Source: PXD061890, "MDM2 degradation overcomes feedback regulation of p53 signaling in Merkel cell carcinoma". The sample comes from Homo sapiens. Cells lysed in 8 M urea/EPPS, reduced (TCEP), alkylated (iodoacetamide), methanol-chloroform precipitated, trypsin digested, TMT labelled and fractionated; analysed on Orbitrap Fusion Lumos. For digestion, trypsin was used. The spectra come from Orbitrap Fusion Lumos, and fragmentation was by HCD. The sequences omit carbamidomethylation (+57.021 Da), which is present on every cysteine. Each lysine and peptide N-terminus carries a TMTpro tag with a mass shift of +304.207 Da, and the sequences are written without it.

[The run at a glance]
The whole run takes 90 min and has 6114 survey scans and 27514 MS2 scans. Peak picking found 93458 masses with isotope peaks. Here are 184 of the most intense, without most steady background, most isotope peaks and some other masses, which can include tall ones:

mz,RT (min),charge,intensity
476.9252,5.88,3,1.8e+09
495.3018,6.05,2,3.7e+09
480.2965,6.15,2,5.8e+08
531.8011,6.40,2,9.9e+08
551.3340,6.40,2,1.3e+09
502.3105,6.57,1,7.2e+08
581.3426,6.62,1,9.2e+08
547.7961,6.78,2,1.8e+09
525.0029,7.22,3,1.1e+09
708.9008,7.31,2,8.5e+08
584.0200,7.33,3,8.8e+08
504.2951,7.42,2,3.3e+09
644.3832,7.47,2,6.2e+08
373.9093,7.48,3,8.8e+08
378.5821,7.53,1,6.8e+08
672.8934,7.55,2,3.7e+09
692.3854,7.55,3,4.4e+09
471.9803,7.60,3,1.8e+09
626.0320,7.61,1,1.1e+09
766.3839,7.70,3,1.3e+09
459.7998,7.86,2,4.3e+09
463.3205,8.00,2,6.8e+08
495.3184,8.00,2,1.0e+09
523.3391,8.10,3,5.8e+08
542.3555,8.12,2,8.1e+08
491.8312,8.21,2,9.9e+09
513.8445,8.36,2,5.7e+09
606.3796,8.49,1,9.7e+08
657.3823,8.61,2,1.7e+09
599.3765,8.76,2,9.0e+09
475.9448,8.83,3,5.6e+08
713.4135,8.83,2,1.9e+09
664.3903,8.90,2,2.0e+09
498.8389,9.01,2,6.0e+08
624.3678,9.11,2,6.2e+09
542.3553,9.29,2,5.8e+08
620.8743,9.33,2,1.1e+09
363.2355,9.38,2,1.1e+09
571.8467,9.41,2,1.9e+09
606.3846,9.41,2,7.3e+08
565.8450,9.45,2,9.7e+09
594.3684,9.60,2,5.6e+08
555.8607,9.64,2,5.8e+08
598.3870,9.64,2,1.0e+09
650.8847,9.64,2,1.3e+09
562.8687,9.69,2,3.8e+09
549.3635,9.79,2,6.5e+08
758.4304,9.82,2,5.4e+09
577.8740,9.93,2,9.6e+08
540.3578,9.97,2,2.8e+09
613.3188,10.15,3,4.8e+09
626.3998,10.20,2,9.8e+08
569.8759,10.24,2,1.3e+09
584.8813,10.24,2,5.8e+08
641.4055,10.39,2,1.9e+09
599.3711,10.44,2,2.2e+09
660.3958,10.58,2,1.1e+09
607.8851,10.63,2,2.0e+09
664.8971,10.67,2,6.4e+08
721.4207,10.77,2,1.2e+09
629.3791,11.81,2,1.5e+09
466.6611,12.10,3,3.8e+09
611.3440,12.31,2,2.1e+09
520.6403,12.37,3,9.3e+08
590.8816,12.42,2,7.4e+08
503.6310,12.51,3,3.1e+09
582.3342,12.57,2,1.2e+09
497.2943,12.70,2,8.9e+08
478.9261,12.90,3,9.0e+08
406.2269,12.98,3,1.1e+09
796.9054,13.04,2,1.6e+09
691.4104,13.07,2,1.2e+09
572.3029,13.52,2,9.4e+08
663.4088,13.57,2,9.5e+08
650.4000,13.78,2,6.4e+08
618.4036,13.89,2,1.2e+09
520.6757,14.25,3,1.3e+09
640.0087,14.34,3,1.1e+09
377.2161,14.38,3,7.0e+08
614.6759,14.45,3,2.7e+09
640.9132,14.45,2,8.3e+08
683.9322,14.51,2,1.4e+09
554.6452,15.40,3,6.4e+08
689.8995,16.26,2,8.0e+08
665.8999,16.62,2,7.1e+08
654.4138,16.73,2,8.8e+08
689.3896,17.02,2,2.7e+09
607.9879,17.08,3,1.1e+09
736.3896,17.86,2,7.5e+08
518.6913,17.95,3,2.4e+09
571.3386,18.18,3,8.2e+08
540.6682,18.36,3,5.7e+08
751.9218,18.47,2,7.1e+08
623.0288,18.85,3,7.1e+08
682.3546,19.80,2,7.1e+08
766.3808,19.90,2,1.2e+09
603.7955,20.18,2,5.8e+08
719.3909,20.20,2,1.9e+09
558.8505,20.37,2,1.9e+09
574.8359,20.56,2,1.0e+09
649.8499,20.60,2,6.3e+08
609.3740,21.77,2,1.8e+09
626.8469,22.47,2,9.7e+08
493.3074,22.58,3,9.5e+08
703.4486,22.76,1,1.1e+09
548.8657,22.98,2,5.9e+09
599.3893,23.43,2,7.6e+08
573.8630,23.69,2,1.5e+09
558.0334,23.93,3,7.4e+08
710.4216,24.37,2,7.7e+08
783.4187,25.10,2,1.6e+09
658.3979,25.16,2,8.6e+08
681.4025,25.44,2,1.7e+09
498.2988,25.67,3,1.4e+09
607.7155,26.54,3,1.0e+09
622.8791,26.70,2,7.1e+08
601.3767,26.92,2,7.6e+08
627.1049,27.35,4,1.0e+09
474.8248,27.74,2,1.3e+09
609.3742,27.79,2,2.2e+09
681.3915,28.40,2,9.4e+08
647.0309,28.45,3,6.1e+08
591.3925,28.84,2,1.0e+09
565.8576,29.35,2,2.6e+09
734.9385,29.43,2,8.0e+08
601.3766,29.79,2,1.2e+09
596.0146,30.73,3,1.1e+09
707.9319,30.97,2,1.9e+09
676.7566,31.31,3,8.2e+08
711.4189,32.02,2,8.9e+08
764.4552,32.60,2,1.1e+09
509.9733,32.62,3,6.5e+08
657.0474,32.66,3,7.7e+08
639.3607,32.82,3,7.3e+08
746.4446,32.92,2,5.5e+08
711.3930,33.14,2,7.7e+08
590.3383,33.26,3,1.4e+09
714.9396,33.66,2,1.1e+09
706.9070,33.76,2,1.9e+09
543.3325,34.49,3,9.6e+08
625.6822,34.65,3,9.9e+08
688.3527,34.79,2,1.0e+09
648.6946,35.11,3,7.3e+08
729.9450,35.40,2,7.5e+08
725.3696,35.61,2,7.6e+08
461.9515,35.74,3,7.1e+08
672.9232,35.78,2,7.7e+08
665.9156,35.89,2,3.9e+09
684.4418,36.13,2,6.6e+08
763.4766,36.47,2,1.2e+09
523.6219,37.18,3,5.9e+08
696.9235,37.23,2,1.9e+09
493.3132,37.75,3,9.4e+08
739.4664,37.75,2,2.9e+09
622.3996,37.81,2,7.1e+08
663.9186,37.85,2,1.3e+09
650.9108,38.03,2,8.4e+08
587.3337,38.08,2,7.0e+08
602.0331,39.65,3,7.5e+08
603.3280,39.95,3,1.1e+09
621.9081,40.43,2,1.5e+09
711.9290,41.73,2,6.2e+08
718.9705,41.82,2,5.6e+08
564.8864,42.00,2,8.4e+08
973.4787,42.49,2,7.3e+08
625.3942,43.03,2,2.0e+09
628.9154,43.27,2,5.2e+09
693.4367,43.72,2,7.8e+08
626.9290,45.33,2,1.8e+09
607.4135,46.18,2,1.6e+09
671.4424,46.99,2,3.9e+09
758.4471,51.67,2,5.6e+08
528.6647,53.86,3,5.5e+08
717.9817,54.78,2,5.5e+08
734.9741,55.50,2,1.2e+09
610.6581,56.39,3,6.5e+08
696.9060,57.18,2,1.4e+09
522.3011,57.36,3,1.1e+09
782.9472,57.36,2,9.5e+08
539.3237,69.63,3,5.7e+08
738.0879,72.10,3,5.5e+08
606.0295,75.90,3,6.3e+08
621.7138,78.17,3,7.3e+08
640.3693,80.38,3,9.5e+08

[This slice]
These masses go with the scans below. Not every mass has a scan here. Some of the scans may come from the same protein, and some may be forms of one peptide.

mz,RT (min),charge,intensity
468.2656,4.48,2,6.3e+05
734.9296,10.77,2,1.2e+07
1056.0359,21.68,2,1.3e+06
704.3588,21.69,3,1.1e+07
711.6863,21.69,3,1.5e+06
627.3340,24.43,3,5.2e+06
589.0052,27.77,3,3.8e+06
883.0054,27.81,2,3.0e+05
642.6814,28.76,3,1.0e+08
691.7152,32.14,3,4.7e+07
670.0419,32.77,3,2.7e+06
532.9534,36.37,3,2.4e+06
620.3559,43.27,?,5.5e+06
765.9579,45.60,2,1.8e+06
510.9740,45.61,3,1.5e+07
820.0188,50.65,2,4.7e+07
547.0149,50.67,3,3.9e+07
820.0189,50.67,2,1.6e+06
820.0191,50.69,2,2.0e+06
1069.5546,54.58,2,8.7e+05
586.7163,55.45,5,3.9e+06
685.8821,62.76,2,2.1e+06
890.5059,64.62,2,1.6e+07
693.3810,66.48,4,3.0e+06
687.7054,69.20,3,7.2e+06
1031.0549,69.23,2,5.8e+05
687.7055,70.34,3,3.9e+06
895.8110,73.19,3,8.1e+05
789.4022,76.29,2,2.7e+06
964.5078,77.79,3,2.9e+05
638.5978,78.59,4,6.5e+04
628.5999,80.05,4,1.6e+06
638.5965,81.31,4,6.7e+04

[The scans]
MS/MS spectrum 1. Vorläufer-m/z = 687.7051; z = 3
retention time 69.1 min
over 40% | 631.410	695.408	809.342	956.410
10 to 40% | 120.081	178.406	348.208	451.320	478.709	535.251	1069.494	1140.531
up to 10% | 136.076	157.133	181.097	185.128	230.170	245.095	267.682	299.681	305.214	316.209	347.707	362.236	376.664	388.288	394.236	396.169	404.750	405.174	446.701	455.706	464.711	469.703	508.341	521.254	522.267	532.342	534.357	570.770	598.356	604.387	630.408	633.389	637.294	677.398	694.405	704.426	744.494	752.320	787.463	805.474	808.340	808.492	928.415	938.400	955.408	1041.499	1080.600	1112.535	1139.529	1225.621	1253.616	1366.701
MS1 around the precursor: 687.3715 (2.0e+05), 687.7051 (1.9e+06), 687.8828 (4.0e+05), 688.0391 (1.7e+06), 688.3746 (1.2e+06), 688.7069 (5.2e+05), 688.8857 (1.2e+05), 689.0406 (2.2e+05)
Best match: GCDDGFIALLPM(ox)K, 99%
Fragment ions: F immonium at 120.08 | int. IA-CO at 157.13 | int. IA at 185.13 | int. PM(ox) at 245.10 | y2-CH4SO++ at 267.68 | y2++ at 299.68 | cleaved tag at 305.21 | y3-CH4SO++ at 316.21 | y3++ at 348.21 | b1 at 362.24 | y4++ at 404.75 | y1 at 451.32 | b2 at 522.27 | y2-CH4SO at 534.36 | y2 at 598.36 | y3-CH4SO at 631.41 | b3 at 637.29 | y3-H2O at 677.40 | y3 at 695.41 | y4-CH4SO at 744.49 | b4 at 752.32 | y4 at 808.49 | b5 at 809.34 | a6 at 928.42 | b6-H2O at 938.40 | b6 at 956.41 | a7 at 1041.50 | b7 at 1069.49 | a8 at 1112.54 | b8 at 1140.53 | a9 at 1225.62 | b9 at 1253.62 | b10 at 1366.70

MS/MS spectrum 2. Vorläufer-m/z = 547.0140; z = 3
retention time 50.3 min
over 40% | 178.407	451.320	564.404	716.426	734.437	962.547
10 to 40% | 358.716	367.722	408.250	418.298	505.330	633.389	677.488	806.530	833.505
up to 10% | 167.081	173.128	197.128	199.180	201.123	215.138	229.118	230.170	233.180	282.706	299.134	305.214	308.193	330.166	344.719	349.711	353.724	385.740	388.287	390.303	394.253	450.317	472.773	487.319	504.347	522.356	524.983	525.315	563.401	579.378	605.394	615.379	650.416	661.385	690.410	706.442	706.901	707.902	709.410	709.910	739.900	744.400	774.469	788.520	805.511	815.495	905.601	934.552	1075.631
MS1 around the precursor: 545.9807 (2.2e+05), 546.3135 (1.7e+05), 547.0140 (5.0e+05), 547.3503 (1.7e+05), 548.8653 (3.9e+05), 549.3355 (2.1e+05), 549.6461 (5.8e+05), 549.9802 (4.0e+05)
Best match: ISQTVEILK, 99%
Fragment ions: int. TV-CO at 173.13 | int. TV at 201.12 | int. VE at 229.12 | y2++ at 282.71 | cleaved tag at 305.21 | int. TVE at 330.17 | a1 at 390.30 | b1 at 418.30 | y1 at 451.32 | b2-H2O at 487.32 | b2 at 505.33 | y2 at 564.40 | a3 at 605.39 | b3-H2O at 615.38 | b3 at 633.39 | y3 at 677.49 | a4 at 706.44 | b4-H2O at 716.43 | b4 at 734.44 | y4-H2O at 788.52 | a5 at 805.51 | y4 at 806.53 | b5-H2O at 815.50 | b5 at 833.51 | y5 at 905.60 | a6 at 934.55 | b6 at 962.55 | b7 at 1075.63

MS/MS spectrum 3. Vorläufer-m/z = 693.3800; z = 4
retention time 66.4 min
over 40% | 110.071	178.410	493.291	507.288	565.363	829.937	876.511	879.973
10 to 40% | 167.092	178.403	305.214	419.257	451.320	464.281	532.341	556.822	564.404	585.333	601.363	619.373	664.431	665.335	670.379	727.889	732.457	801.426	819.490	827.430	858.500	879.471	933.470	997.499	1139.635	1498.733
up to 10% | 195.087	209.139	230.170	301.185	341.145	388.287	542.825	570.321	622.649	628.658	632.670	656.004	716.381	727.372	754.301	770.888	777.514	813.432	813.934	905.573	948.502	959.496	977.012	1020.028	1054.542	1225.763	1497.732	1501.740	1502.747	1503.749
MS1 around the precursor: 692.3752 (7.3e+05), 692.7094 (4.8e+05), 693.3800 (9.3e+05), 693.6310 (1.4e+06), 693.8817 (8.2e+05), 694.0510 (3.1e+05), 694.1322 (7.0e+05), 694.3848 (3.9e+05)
Best match: NLSLSGHVGFDSLPDQLVNK and a sodium ion in place of a proton (+21.982 Da), position not fixed by the fragments, 90%
Fragment ions: H immonium at 110.07 | int. GH-CO at 167.09 | int. GH at 195.09 | cleaved tag at 305.21 | b1 at 419.26 | y1 at 451.32 | b7++ at 507.29 | b2 at 532.34 | b8++ at 556.82 | y2 at 565.36 | y7++ at 570.32 | b9++ at 585.33 | b3-H2O at 601.36 | b3 at 619.37 | y3 at 664.43 | y9++ at 670.38 | b11++ at 716.38 | y10++ at 727.89 | b4 at 732.46 | y4 at 777.51 | y11++ at 801.43 | b5 at 819.49 | y12++ at 829.94 | b6-H2O at 858.50 | b6 at 876.51 | y13++ at 879.47 | y13++ 13C at 879.97 | y5 at 905.57 | b15++ at 933.47 | b16++ at 997.50 | y16++ at 1020.03 | y7 at 1139.64

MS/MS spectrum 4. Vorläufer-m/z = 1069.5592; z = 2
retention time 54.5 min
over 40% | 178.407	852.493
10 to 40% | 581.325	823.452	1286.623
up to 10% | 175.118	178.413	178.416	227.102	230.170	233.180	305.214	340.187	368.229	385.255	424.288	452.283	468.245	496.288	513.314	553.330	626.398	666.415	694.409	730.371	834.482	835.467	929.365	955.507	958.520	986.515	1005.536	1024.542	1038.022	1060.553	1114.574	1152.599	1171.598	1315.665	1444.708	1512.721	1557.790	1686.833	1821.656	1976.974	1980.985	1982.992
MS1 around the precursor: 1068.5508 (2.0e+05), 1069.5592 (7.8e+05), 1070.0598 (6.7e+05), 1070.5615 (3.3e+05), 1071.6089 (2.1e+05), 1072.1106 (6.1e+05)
Best match: FEIEYQGDPELQPIR, 99%
Fragment ions: y1 at 175.12 | int. PE at 227.10 | cleaved tag at 305.21 | int. PEL at 340.19 | y3-NH3 at 368.23 | y3 at 385.26 | a1 at 424.29 | b1 at 452.28 | int. PELQ at 468.25 | y4-NH3 at 496.29 | y4 at 513.31 | a2 at 553.33 | b2 at 581.33 | y5 at 626.40 | a3 at 666.42 | b3 at 694.41 | b4 at 823.45 | y7-H2O at 834.48 | y7-NH3 at 835.47 | y7 at 852.49 | a5 at 958.52 | b5 at 986.52 | y9 at 1024.54 | prec-H2O++ at 1060.55 | b6 at 1114.57 | y10 at 1152.60 | b7 at 1171.60 | b8 at 1286.62 | y11 at 1315.67 | y12 at 1444.71 | b10 at 1512.72 | y13 at 1557.79 | y14 at 1686.83

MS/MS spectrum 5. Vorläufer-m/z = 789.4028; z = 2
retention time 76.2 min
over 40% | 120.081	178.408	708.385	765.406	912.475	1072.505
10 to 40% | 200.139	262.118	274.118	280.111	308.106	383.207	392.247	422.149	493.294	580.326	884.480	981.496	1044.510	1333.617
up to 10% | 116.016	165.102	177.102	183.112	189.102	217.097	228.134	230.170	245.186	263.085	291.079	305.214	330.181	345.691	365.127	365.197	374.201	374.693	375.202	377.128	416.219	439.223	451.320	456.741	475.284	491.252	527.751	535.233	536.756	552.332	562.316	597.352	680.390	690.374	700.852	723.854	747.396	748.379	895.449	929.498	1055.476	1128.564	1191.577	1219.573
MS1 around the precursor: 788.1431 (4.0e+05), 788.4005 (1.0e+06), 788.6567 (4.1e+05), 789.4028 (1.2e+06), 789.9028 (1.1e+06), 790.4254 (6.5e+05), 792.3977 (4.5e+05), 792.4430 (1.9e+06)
Best match: STSQGFCFNIL, 99%
Fragment ions: F immonium at 120.08 | int. NI-CO at 200.14 | int. NI at 228.13 | y2 at 245.19 | int. FN at 262.12 | int. FC-CO at 280.11 | cleaved tag at 305.21 | int. FC at 308.11 | int. GFC at 365.13 | int. FNI at 375.20 | b1 at 392.25 | int. CFN at 422.15 | b2-H2O at 475.28 | b2 at 493.29 | int. CFNI at 535.23 | a3 at 552.33 | b3-H2O at 562.32 | b3 at 580.33 | a4 at 680.39 | b4-H2O at 690.37 | b4 at 708.39 | b5-H2O at 747.40 | b5-NH3 at 748.38 | b5 at 765.41 | a6 at 884.48 | b6-NH3 at 895.45 | b6 at 912.48 | a7 at 1044.51 | b7-NH3 at 1055.48 | b7 at 1072.51 | a8 at 1191.58 | b8 at 1219.57 | b9 at 1333.62

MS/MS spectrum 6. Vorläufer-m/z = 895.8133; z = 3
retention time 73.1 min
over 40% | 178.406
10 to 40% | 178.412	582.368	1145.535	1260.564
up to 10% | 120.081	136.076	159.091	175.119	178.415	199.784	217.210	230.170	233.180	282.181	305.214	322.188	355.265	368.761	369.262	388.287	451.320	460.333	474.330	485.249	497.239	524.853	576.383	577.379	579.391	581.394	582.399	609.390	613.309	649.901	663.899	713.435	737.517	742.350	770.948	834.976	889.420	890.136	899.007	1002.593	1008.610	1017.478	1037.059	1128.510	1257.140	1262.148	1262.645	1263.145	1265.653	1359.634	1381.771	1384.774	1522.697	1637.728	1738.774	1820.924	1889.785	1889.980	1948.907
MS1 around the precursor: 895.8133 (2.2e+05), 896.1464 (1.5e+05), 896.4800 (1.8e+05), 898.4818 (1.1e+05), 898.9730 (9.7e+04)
Best match: KPITDYVDQQFEQYFR, 99%
Fragment ions: F immonium at 120.08 | Y immonium at 136.08 | y1 at 175.12 | cleaved tag at 305.21 | y2 at 322.19 | b1++ at 369.26 | b3++ at 474.33 | y3 at 485.25 | b4++ at 524.85 | b5++ at 582.37 | y4 at 613.31 | b6++ at 663.90 | b7++ at 713.44 | b1 at 737.52 | y5 at 742.35 | b8++ at 770.95 | b9++ at 834.98 | y6 at 889.42 | prec-NH3+++ at 890.14 | b10++ at 899.01 | y7 at 1017.48 | b12++ at 1037.06 | y8-NH3 at 1128.51 | y8 at 1145.54 | y9 at 1260.56 | y10 at 1359.63 | y11 at 1522.70 | y12 at 1637.73 | y13 at 1738.77 | y15 at 1948.91

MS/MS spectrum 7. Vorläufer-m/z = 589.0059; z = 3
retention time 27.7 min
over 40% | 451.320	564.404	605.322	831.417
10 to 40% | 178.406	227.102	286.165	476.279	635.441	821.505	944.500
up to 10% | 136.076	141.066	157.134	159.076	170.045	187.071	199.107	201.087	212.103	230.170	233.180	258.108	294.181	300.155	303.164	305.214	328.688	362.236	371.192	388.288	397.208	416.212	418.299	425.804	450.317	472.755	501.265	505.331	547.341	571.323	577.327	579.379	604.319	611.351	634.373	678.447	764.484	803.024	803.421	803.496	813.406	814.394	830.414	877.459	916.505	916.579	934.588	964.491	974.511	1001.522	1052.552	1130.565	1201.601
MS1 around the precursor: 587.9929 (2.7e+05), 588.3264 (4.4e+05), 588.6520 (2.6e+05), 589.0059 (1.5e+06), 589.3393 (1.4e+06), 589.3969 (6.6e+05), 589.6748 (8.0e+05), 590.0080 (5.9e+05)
Best match: GNEPEIGEALK, 99%
Fragment ions: int. GE-CO at 159.08 | int. GE at 187.07 | int. EP-CO at 199.11 | int. EA at 201.09 | int. EP at 227.10 | int. GEA at 258.11 | int. EIG at 300.16 | cleaved tag at 305.21 | b1 at 362.24 | int. IGEA at 371.19 | int. PEIG at 397.21 | y1 at 451.32 | b2 at 476.28 | y2 at 564.40 | a3 at 577.33 | b3 at 605.32 | y3 at 635.44 | y4 at 764.48 | a5 at 803.42 | y5-H2O at 803.50 | b5-H2O at 813.41 | b5-NH3 at 814.39 | y5 at 821.51 | b5 at 831.42 | a6 at 916.51 | y6-H2O at 916.58 | y6 at 934.59 | b6 at 944.50 | b7 at 1001.52 | b8 at 1130.57 | b9 at 1201.60

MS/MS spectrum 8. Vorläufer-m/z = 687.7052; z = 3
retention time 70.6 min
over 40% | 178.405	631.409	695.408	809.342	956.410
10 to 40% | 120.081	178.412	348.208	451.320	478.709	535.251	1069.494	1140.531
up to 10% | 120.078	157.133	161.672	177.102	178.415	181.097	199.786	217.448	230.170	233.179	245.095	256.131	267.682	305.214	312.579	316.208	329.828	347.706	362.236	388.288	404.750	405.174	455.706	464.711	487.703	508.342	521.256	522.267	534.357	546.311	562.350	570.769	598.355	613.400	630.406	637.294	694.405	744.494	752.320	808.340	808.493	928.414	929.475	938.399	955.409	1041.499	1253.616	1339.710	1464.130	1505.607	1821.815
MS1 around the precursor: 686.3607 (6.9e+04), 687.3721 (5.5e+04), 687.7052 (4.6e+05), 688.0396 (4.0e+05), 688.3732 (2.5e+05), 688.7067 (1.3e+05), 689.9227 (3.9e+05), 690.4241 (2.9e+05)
Same precursor as scan 1, but 2 min later. The peaks in common include that scan's b8, b9, y1, y2, y3, y3++, y4 and y4++.
Best match: GCDDGFIALLPM(ox)K, 99%
Fragment ions: F immonium at 120.08 | int. PM(ox) at 245.10 | cleaved tag at 305.21 | y3-CH4SO++ at 316.21 | y3++ at 348.21 | b1 at 362.24 | y4++ at 404.75 | y1 at 451.32 | b2 at 522.27 | y2-CH4SO at 534.36 | y2 at 598.36 | y3-CH4SO at 631.41 | b3 at 637.29 | y3 at 695.41 | y4-CH4SO at 744.49 | b4 at 752.32 | y4 at 808.49 | b5 at 809.34 | a6 at 928.41 | b6-H2O at 938.40 | b6 at 956.41 | a7 at 1041.50 | b7 at 1069.49 | b8 at 1140.53 | b9 at 1253.62

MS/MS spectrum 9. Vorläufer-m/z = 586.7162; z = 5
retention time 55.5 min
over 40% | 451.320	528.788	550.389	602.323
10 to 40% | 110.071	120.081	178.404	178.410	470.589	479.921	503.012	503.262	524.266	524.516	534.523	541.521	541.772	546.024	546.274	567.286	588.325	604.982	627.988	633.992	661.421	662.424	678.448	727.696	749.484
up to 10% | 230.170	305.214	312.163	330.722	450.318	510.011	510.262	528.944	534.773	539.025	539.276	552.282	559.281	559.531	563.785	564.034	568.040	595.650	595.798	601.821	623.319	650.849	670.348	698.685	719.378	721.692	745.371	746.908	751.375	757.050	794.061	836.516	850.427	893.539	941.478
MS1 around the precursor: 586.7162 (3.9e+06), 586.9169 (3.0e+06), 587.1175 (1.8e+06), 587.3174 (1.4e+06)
Best match: no peptide assigned

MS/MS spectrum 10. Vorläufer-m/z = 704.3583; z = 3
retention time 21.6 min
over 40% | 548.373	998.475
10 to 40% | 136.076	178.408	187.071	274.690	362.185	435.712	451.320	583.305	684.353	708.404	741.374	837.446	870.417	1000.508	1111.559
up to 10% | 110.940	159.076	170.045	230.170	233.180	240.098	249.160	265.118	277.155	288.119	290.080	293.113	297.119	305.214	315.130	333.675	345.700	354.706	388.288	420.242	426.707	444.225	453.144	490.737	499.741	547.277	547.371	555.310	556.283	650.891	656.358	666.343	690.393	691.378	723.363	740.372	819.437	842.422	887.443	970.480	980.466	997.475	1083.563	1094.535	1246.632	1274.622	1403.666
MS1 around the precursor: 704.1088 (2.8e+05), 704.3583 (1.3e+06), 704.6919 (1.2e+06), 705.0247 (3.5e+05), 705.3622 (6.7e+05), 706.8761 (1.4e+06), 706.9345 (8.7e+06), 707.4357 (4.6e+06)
Best match: DYTGEQLYECPK, 99%
Fragment ions: Y immonium at 136.08 | int. TG at 159.08 | int. GE at 187.07 | int. LY-CO at 249.16 | int. YT at 265.12 | y2++ at 274.69 | int. LY at 277.16 | int. TGE at 288.12 | int. EC at 290.08 | int. YE at 293.11 | int. GEQ-H2O at 297.12 | cleaved tag at 305.21 | int. GEQ at 315.13 | y3++ at 354.71 | b1 at 420.24 | y1 at 451.32 | int. YEC at 453.14 | y2 at 548.37 | a2 at 555.31 | b2 at 583.31 | a3 at 656.36 | b3-H2O at 666.34 | b3 at 684.35 | y3-H2O at 690.39 | y3-NH3 at 691.38 | y3 at 708.40 | b4-H2O at 723.36 | b4 at 741.37 | y4-H2O at 819.44 | y4 at 837.45 | a5 at 842.42 | b5 at 870.42 | a6 at 970.48 | b6-H2O at 980.47 | b6 at 998.48 | y5 at 1000.51 | a7 at 1083.56 | b7-NH3 at 1094.54 | b7 at 1111.56 | a8 at 1246.63 | b8 at 1274.62 | b9 at 1403.67

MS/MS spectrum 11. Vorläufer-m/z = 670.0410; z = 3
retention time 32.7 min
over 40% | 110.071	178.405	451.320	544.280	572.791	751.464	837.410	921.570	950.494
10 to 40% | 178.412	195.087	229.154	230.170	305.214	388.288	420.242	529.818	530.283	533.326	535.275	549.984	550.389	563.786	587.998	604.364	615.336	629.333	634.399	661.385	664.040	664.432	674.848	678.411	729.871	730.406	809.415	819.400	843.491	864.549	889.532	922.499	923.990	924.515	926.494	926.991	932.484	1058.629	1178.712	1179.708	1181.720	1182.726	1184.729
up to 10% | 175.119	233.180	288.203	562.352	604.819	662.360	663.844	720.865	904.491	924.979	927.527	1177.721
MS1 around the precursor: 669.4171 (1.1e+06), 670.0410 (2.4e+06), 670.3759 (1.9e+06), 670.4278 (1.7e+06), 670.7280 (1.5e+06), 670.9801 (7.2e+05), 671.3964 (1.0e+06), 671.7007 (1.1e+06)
Best match: not identified

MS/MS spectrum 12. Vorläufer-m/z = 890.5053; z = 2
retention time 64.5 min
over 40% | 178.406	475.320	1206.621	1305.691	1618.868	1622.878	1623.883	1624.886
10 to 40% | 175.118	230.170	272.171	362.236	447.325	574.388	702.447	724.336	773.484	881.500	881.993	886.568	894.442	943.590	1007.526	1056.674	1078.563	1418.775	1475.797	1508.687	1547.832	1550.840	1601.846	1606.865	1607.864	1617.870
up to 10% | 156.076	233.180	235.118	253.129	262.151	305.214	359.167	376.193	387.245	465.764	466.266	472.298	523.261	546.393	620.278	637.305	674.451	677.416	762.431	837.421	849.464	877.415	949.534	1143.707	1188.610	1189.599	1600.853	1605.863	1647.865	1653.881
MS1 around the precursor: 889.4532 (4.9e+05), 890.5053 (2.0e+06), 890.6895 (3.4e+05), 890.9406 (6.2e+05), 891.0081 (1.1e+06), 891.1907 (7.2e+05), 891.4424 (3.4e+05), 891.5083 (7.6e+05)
Best match: GLVQALGLSNFNSR, 99%
Fragment ions: y1 at 175.12 | y2 at 262.15 | cleaved tag at 305.21 | y3-NH3 at 359.17 | b1 at 362.24 | y3 at 376.19 | a2 at 447.33 | b2 at 475.32 | y4 at 523.26 | a3 at 546.39 | b3 at 574.39 | y5-NH3 at 620.28 | y5 at 637.31 | a4 at 674.45 | b4 at 702.45 | y6 at 724.34 | b5 at 773.48 | y7 at 837.42 | y8-NH3 at 877.42 | prec-H2O++ at 881.50 | prec-NH3++ at 881.99 | b6 at 886.57 | y8 at 894.44 | b7 at 943.59 | y9 at 1007.53 | b8 at 1056.67 | y10 at 1078.56 | b9 at 1143.71 | y11-H2O at 1188.61 | y11-NH3 at 1189.60 | y11 at 1206.62 | y12 at 1305.69 | y13 at 1418.78

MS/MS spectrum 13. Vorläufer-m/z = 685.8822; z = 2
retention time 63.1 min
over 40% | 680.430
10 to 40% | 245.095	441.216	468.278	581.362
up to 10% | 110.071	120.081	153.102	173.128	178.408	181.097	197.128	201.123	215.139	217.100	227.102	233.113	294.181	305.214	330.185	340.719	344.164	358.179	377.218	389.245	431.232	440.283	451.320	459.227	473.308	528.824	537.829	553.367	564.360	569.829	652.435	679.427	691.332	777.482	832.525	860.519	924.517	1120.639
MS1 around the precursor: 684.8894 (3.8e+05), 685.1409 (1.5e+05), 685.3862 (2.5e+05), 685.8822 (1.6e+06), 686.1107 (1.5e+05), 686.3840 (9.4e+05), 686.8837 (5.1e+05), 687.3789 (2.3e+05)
Best match: YIVPM(ox)LTVD, 99%
Fragment ions: int. TV-CO at 173.13 | int. VP at 197.13 | int. TV at 201.12 | int. LT at 215.14 | int. PM(ox)-CO at 217.10 | y2 at 233.11 | int. PM(ox) at 245.10 | cleaved tag at 305.21 | int. VPM(ox) at 344.16 | int. PM(ox)L at 358.18 | a1 at 440.28 | int. PM(ox)LT at 459.23 | b1 at 468.28 | a2 at 553.37 | b2 at 581.36 | a3 at 652.44 | b3 at 680.43 | y6 at 691.33 | b4 at 777.48 | b5-CH4SO at 860.52 | b5 at 924.52 | b7-H2O at 1120.64

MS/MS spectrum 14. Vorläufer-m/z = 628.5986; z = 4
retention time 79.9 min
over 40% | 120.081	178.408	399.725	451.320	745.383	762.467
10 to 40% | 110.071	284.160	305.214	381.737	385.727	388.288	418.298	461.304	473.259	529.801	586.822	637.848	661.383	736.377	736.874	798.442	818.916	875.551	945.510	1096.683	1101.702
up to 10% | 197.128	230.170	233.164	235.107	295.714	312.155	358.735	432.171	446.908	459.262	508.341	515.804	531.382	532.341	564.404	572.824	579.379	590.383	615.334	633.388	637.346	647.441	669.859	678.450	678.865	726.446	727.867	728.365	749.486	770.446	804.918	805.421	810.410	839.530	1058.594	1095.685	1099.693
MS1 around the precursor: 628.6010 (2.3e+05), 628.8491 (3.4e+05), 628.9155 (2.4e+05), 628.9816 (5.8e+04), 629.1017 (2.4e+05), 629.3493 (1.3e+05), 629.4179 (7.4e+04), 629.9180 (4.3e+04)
Best match: LNEHFLNTTDFLDT(-h2o)IK, 75% / LNEHFLNTTDFLD(-h2o)TIK, 15%
Fragment ions (top candidate): H immonium at 110.07 | F immonium at 120.08 | int. T(-h2o)I at 197.13 | cleaved tag at 305.21 | int. LDT(-h2o) at 312.16 | y4++ at 381.74 | b4++ at 399.73 | b1 at 418.30 | int. NTTD at 432.17 | y1 at 451.32 | b5++ at 473.26 | b6++ at 529.80 | b2 at 532.34 | y2 at 564.40 | b7++ at 586.82 | a3 at 633.39 | b8++ at 637.35 | b8++ 13C at 637.85 | y3 at 647.44 | b3 at 661.38 | b9-H2O++ at 678.87 | b10-H2O++ at 736.38 | b10-NH3++ at 736.87 | b10++ at 745.38 | y4 at 762.47 | a4 at 770.45 | b4 at 798.44 | b11-NH3++ at 810.41 | b11++ at 818.92 | y5 at 875.55 | b5 at 945.51 | b6 at 1058.59

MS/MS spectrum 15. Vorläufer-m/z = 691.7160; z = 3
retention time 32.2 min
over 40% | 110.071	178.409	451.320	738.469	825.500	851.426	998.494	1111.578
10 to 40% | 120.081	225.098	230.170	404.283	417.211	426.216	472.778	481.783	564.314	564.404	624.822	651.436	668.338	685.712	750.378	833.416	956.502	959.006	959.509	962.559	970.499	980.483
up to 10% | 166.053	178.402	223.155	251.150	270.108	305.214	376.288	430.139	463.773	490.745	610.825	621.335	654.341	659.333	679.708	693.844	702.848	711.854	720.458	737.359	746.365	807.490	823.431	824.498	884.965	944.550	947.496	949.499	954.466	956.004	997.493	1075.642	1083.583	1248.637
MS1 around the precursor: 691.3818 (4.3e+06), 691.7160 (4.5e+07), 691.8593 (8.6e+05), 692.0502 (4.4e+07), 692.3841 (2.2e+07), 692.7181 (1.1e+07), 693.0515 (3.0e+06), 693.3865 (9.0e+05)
Best match: VCGETFLHSSSLK, 99%
Fragment ions: H immonium at 110.07 | F immonium at 120.08 | int. LH-CO at 223.16 | int. HS at 225.10 | int. LH at 251.15 | cleaved tag at 305.21 | a1 at 376.29 | b1 at 404.28 | y1 at 451.32 | y6-H2O++ at 472.78 | y6++ at 481.78 | b2 at 564.31 | y2 at 564.40 | b3 at 621.34 | b8++ at 624.82 | y3 at 651.44 | b9-H2O++ at 659.33 | b9++ at 668.34 | prec-H2O+++ at 685.71 | b10-H2O++ at 702.85 | b10++ at 711.85 | y4-H2O at 720.46 | y4 at 738.47 | b11-H2O++ at 746.37 | b4 at 750.38 | y5-H2O at 807.49 | a5 at 823.43 | y5 at 825.50 | b5-H2O at 833.42 | b5 at 851.43 | y6-H2O at 944.55 | y6 at 962.56 | a6 at 970.50 | b6-H2O at 980.48 | b6 at 998.49 | y7 at 1075.64 | a7 at 1083.58 | b7 at 1111.58 | b8 at 1248.64

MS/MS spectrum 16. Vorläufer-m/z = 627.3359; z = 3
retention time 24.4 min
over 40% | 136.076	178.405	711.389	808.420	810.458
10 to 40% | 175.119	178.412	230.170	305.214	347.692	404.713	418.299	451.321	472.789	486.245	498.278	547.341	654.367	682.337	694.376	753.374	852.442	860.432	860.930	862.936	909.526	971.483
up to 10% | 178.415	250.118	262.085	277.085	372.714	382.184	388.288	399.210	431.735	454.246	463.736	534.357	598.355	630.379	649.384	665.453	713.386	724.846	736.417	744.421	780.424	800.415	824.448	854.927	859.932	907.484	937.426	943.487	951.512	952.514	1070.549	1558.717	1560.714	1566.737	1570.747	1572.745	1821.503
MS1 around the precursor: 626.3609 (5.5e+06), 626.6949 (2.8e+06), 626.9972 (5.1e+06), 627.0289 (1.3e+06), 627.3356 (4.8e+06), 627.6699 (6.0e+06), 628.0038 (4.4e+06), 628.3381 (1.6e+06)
Best match: LEM(ox)NYVVGGVVSHR, 90%
Fragment ions: Y immonium at 136.08 | y1 at 175.12 | int. M(ox)N at 262.09 | int. EM(ox) at 277.09 | cleaved tag at 305.21 | y3-NH3 at 382.18 | y3 at 399.21 | b1 at 418.30 | y4 at 498.28 | b2 at 547.34 | b3-CH4SO at 630.38 | y6 at 654.37 | b3 at 694.38 | y7 at 711.39 | b4-CH4SO at 744.42 | a4 at 780.42 | b4 at 808.42 | y8 at 810.46 | b5-CH4SO at 907.48 | y9 at 909.53 | a5 at 943.49 | b5 at 971.48 | b6 at 1070.55
Probably mixed in: FDDAVVQSDM(ox)K, 3+, precursor 627.00. Ions: y1 at 451.32 | y2 at 598.36 | b3 at 682.34 | y3 at 713.39 | b4 at 753.37 | y4 at 800.42 | b5 at 852.44 | b6 at 951.51

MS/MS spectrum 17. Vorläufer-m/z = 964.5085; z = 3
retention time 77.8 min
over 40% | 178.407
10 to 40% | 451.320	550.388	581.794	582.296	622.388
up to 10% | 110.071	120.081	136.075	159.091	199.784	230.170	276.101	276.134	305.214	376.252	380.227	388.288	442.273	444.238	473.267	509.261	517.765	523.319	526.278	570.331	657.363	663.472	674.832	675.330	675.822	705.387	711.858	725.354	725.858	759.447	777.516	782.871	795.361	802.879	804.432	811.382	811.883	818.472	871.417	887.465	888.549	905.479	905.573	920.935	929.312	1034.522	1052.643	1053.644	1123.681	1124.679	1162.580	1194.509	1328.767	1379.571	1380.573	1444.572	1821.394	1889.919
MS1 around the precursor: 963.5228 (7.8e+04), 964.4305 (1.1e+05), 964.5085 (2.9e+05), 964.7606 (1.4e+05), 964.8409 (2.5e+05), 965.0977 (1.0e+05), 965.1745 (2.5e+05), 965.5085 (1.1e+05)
Best match: HGASFTEQWTDGFAFQNLVK, 99%
Fragment ions: H immonium at 110.07 | F immonium at 120.08 | W immonium at 159.09 | int. FQ at 276.13 | cleaved tag at 305.21 | b1 at 442.27 | b6-H2O++ at 444.24 | y1 at 451.32 | b7++ at 517.77 | y2 at 550.39 | b3 at 570.33 | b8++ at 581.79 | b8++ 13C at 582.30 | b4 at 657.36 | y3 at 663.47 | b9++ at 674.83 | b9++ 13C at 675.33 | b10++ at 725.35 | b10++ 13C at 725.86 | y4 at 777.52 | b11++ at 782.87 | b5 at 804.43 | b12++ at 811.38 | b6-H2O at 887.47 | y5-NH3 at 888.55 | b6 at 905.48 | y5 at 905.57 | b7 at 1034.52 | y6 at 1052.64 | y6 13C at 1053.64 | y7 at 1123.68 | b8 at 1162.58

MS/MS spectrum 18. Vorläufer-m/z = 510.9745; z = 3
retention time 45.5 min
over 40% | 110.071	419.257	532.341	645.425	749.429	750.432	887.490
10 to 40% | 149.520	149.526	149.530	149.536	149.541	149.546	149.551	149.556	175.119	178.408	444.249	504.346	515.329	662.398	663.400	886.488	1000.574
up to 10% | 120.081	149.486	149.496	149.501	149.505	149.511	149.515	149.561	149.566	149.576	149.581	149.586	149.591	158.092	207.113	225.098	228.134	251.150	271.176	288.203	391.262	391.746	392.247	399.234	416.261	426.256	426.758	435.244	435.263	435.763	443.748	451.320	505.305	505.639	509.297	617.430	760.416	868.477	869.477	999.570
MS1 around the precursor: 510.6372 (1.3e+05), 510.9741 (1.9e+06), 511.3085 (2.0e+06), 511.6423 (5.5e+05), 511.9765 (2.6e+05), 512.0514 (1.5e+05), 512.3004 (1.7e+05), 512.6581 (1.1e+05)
Best match: NILHSFVQLR, 99%
Fragment ions: H immonium at 110.07 | F immonium at 120.08 | y1-NH3 at 158.09 | y1 at 175.12 | int. HS at 225.10 | int. VQ at 228.13 | int. LH at 251.15 | y2-NH3 at 271.18 | y2 at 288.20 | a1 at 391.26 | b4++ at 391.75 | y3-NH3 at 399.23 | y3 at 416.26 | b1 at 419.26 | b5-H2O++ at 426.26 | b5++ at 435.26 | y7++ at 443.75 | a2 at 504.35 | y4 at 515.33 | b2 at 532.34 | a3 at 617.43 | b3 at 645.43 | y5 at 662.40 | y6 at 749.43 | y7-H2O at 868.48 | y7 at 886.49 | y8 at 999.57

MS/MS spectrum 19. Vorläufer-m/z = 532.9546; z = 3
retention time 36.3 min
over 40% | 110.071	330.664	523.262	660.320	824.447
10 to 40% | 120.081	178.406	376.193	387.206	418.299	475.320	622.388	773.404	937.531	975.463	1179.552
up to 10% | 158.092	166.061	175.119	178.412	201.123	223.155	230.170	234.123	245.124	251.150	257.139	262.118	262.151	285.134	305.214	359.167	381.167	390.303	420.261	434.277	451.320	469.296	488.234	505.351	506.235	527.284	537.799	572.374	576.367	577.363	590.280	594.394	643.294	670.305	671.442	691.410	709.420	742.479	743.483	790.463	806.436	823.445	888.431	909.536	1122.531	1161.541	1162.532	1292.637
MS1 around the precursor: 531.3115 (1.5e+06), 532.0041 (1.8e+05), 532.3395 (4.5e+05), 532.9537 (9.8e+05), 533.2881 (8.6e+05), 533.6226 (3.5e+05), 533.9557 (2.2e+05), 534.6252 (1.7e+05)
Best match: LGFSDIHFNSR, 99%
Fragment ions: H immonium at 110.07 | F immonium at 120.08 | y1-NH3 at 158.09 | y1 at 175.12 | int. IH-CO at 223.16 | int. FN-CO at 234.12 | y2-NH3 at 245.12 | int. IH at 251.15 | int. HF-CO at 257.14 | int. FN at 262.12 | y2 at 262.15 | int. HF at 285.13 | cleaved tag at 305.21 | y5++ at 330.66 | y3-NH3 at 359.17 | y3 at 376.19 | y6++ at 387.21 | a1 at 390.30 | b1 at 418.30 | b2 at 475.32 | y8++ at 488.23 | y4-NH3 at 506.24 | y4 at 523.26 | b7++ at 537.80 | y10++ at 590.28 | a3 at 594.39 | b3 at 622.39 | y5-NH3 at 643.29 | y5 at 660.32 | b4-H2O at 691.41 | b4 at 709.42 | y6 at 773.40 | b5-H2O at 806.44 | b5 at 824.45 | y7 at 888.43 | a6 at 909.54 | b6 at 937.53 | y8 at 975.46 | y9 at 1122.53 | y10-H2O at 1161.54 | y10-NH3 at 1162.53 | y10 at 1179.55

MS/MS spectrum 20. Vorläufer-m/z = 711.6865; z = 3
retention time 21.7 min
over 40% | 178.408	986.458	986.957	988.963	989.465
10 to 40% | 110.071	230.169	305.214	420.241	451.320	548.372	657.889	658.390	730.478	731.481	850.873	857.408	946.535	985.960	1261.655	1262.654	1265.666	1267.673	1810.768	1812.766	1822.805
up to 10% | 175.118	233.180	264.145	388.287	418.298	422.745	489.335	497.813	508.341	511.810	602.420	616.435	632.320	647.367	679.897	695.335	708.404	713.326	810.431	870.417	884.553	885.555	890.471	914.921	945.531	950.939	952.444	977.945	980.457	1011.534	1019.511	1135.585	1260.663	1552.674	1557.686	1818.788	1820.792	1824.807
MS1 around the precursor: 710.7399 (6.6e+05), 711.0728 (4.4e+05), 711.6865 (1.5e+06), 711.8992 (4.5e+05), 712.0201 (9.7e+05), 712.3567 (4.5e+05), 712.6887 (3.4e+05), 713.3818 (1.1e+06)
Best match: DYTGEQLYECPK and a sodium ion in place of a proton (+21.982 Da), position not fixed by the fragments, 40%
Fragment ions: cleaved tag at 305.21 | b1 at 420.24 | y1 at 451.32 | y2 at 548.37 | y7++ at 632.32 | y3 at 708.40 | y11++ at 857.41 | b5 at 870.42 | b6-H2O at 980.46

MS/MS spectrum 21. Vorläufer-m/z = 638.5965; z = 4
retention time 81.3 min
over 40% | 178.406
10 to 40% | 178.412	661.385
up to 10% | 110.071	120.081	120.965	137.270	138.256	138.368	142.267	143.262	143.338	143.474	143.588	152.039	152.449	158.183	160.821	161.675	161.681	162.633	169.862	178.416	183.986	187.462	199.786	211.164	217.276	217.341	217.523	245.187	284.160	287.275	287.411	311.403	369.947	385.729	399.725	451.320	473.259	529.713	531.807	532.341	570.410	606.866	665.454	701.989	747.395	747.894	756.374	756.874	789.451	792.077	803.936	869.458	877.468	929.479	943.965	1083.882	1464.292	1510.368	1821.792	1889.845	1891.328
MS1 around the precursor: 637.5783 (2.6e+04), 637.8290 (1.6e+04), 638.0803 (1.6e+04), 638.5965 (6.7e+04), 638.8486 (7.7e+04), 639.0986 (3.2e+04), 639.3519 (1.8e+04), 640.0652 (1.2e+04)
Best match: LNEHFLNTTDFLDTIK and a sodium ion in place of a proton (+21.982 Da), position not fixed by the fragments, 90%
Fragment ions: H immonium at 110.07 | F immonium at 120.08 | b4++ at 399.73 | y1 at 451.32 | b5++ at 473.26 | b2 at 532.34 | b3 at 661.39 | y3 at 665.45 | y10++ at 747.40 | y10++ 13C at 747.89 | b10++ at 756.37 | b10++ 13C at 756.87 | y11++ at 803.94 | y12++ at 877.47 | b13++ at 943.97

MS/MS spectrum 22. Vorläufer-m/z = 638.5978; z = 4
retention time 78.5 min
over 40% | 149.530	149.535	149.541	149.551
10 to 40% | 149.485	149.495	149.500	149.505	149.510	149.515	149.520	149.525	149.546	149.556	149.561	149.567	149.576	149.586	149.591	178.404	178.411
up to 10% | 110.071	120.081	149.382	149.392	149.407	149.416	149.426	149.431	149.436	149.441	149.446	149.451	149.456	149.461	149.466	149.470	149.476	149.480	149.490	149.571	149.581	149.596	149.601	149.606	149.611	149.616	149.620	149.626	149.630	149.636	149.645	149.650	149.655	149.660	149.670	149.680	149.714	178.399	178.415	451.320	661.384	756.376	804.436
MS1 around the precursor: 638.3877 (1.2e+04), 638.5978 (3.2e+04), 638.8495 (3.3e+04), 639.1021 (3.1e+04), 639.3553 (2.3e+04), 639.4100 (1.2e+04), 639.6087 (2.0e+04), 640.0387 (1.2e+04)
Best match: unidentified

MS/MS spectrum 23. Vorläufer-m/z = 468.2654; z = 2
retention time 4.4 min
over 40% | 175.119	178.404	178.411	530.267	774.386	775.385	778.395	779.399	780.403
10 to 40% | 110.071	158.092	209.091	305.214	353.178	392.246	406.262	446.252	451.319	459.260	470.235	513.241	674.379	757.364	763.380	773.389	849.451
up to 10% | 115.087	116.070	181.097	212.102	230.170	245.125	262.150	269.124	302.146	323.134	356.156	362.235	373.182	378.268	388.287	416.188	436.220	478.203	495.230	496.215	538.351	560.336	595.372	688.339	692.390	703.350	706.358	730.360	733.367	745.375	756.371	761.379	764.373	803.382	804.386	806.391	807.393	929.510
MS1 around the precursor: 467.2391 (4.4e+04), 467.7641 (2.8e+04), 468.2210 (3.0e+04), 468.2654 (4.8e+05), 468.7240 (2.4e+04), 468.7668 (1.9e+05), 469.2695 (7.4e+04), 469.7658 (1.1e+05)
Best match: TPGGGSR, 90%
Fragment ions: y1-NH3 at 158.09 | y1 at 175.12 | y2-NH3 at 245.13 | y2 at 262.15 | y3-NH3 at 302.15 | cleaved tag at 305.21 | a1 at 378.27 | b1 at 406.26 | y5-NH3 at 416.19 | prec-H2O++ at 459.26 | y6-NH3 at 513.24 | y6 at 530.27 | b3 at 560.34 | b5 at 674.38

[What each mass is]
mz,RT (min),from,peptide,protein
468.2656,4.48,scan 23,TPGGGSR,EXOC5
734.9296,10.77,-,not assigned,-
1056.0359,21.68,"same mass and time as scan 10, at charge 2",DYTGEQLYECPK,PEG3
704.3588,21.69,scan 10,DYTGEQLYECPK,PEG3
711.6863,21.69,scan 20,"DYTGEQLYECPK plus a sodium ion in place of a proton (+21.982 Da), site not determined (only a guess)","PEG3, if the peptide is right"
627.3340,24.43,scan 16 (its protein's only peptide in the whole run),LEM(ox)NYVVGGVVSHR,FBLN1 (rests on one peptide)
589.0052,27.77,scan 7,GNEPEIGEALK,AKR1A1
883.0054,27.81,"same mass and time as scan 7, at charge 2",GNEPEIGEALK,AKR1A1
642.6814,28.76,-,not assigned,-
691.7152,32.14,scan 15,VCGETFLHSSSLK,PEG3
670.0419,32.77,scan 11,not assigned,-
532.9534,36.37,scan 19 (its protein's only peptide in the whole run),LGFSDIHFNSR,TBC1D12 (rests on one peptide)
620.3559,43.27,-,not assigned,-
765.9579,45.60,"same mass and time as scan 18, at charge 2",NILHSFVQLR,EXOC5
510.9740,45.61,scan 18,NILHSFVQLR,EXOC5
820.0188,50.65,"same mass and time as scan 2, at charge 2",ISQTVEILK,SEPTIN5
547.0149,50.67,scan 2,ISQTVEILK,SEPTIN5
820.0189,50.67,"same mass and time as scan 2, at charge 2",ISQTVEILK,SEPTIN5
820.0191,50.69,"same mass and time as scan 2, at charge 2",ISQTVEILK,SEPTIN5
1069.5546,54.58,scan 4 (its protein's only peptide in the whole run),FEIEYQGDPELQPIR,SMPD4 (rests on one peptide)
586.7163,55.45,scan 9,not assigned,-
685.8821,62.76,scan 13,YIVPM(ox)LTVD,AKR1A1
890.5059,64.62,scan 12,GLVQALGLSNFNSR,AKR1A1
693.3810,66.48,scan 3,NLSLSGHVGFDSLPDQLVNK with a sodium ion in place of a proton (+21.982 Da) (unlocalised),SEPTIN11
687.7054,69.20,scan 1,GCDDGFIALLPM(ox)K,PEG3
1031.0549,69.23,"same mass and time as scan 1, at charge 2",GCDDGFIALLPM(ox)K,PEG3
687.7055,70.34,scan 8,GCDDGFIALLPM(ox)K,PEG3
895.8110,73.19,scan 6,KPITDYVDQQFEQYFR,SEPTIN5
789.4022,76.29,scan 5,STSQGFCFNIL,SEPTIN11
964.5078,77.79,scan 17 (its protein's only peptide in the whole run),HGASFTEQWTDGFAFQNLVK,TLK1 (rests on one peptide)
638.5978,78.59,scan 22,not assigned,-
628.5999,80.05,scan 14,LNEHFLNTTDFLDT(-h2o)IK (site uncertain),IDH2
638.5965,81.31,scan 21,"LNEHFLNTTDFLDTIK plus a sodium ion in place of a proton (+21.982 Da), site not determined",IDH2

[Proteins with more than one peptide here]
- Scans 1, 8, 10 and 15: 3 peptides of Paternally-expressed gene 3 protein (PEG3, Q9GZU2). These scans cover residues 631-643, 1156-1167 and 1195-1207 of its 1588 residues. Scan 20 may belong here too.
- Scans 2 and 6: 2 peptides of Septin-5 (SEPTIN5, Q99719). These scans cover residues 82-90 and 123-138 of its 369 residues.
- Scans 3 and 5: 2 peptides of Septin-11 (SEPTIN11, Q9NVA2). These scans cover residues 15-45 of its 429 residues.
- Scans 7, 12 and 13: 3 peptides of Aldo-keto reductase family 1 member A1 (AKR1A1, P14550). These scans cover residues 51-61, 154-167 and 298-306 of its 325 residues.
- Scans 18 and 23: 2 peptides of Exocyst complex component 5 (EXOC5, O00471). These scans cover residues 25-31 and 686-695 of its 708 residues.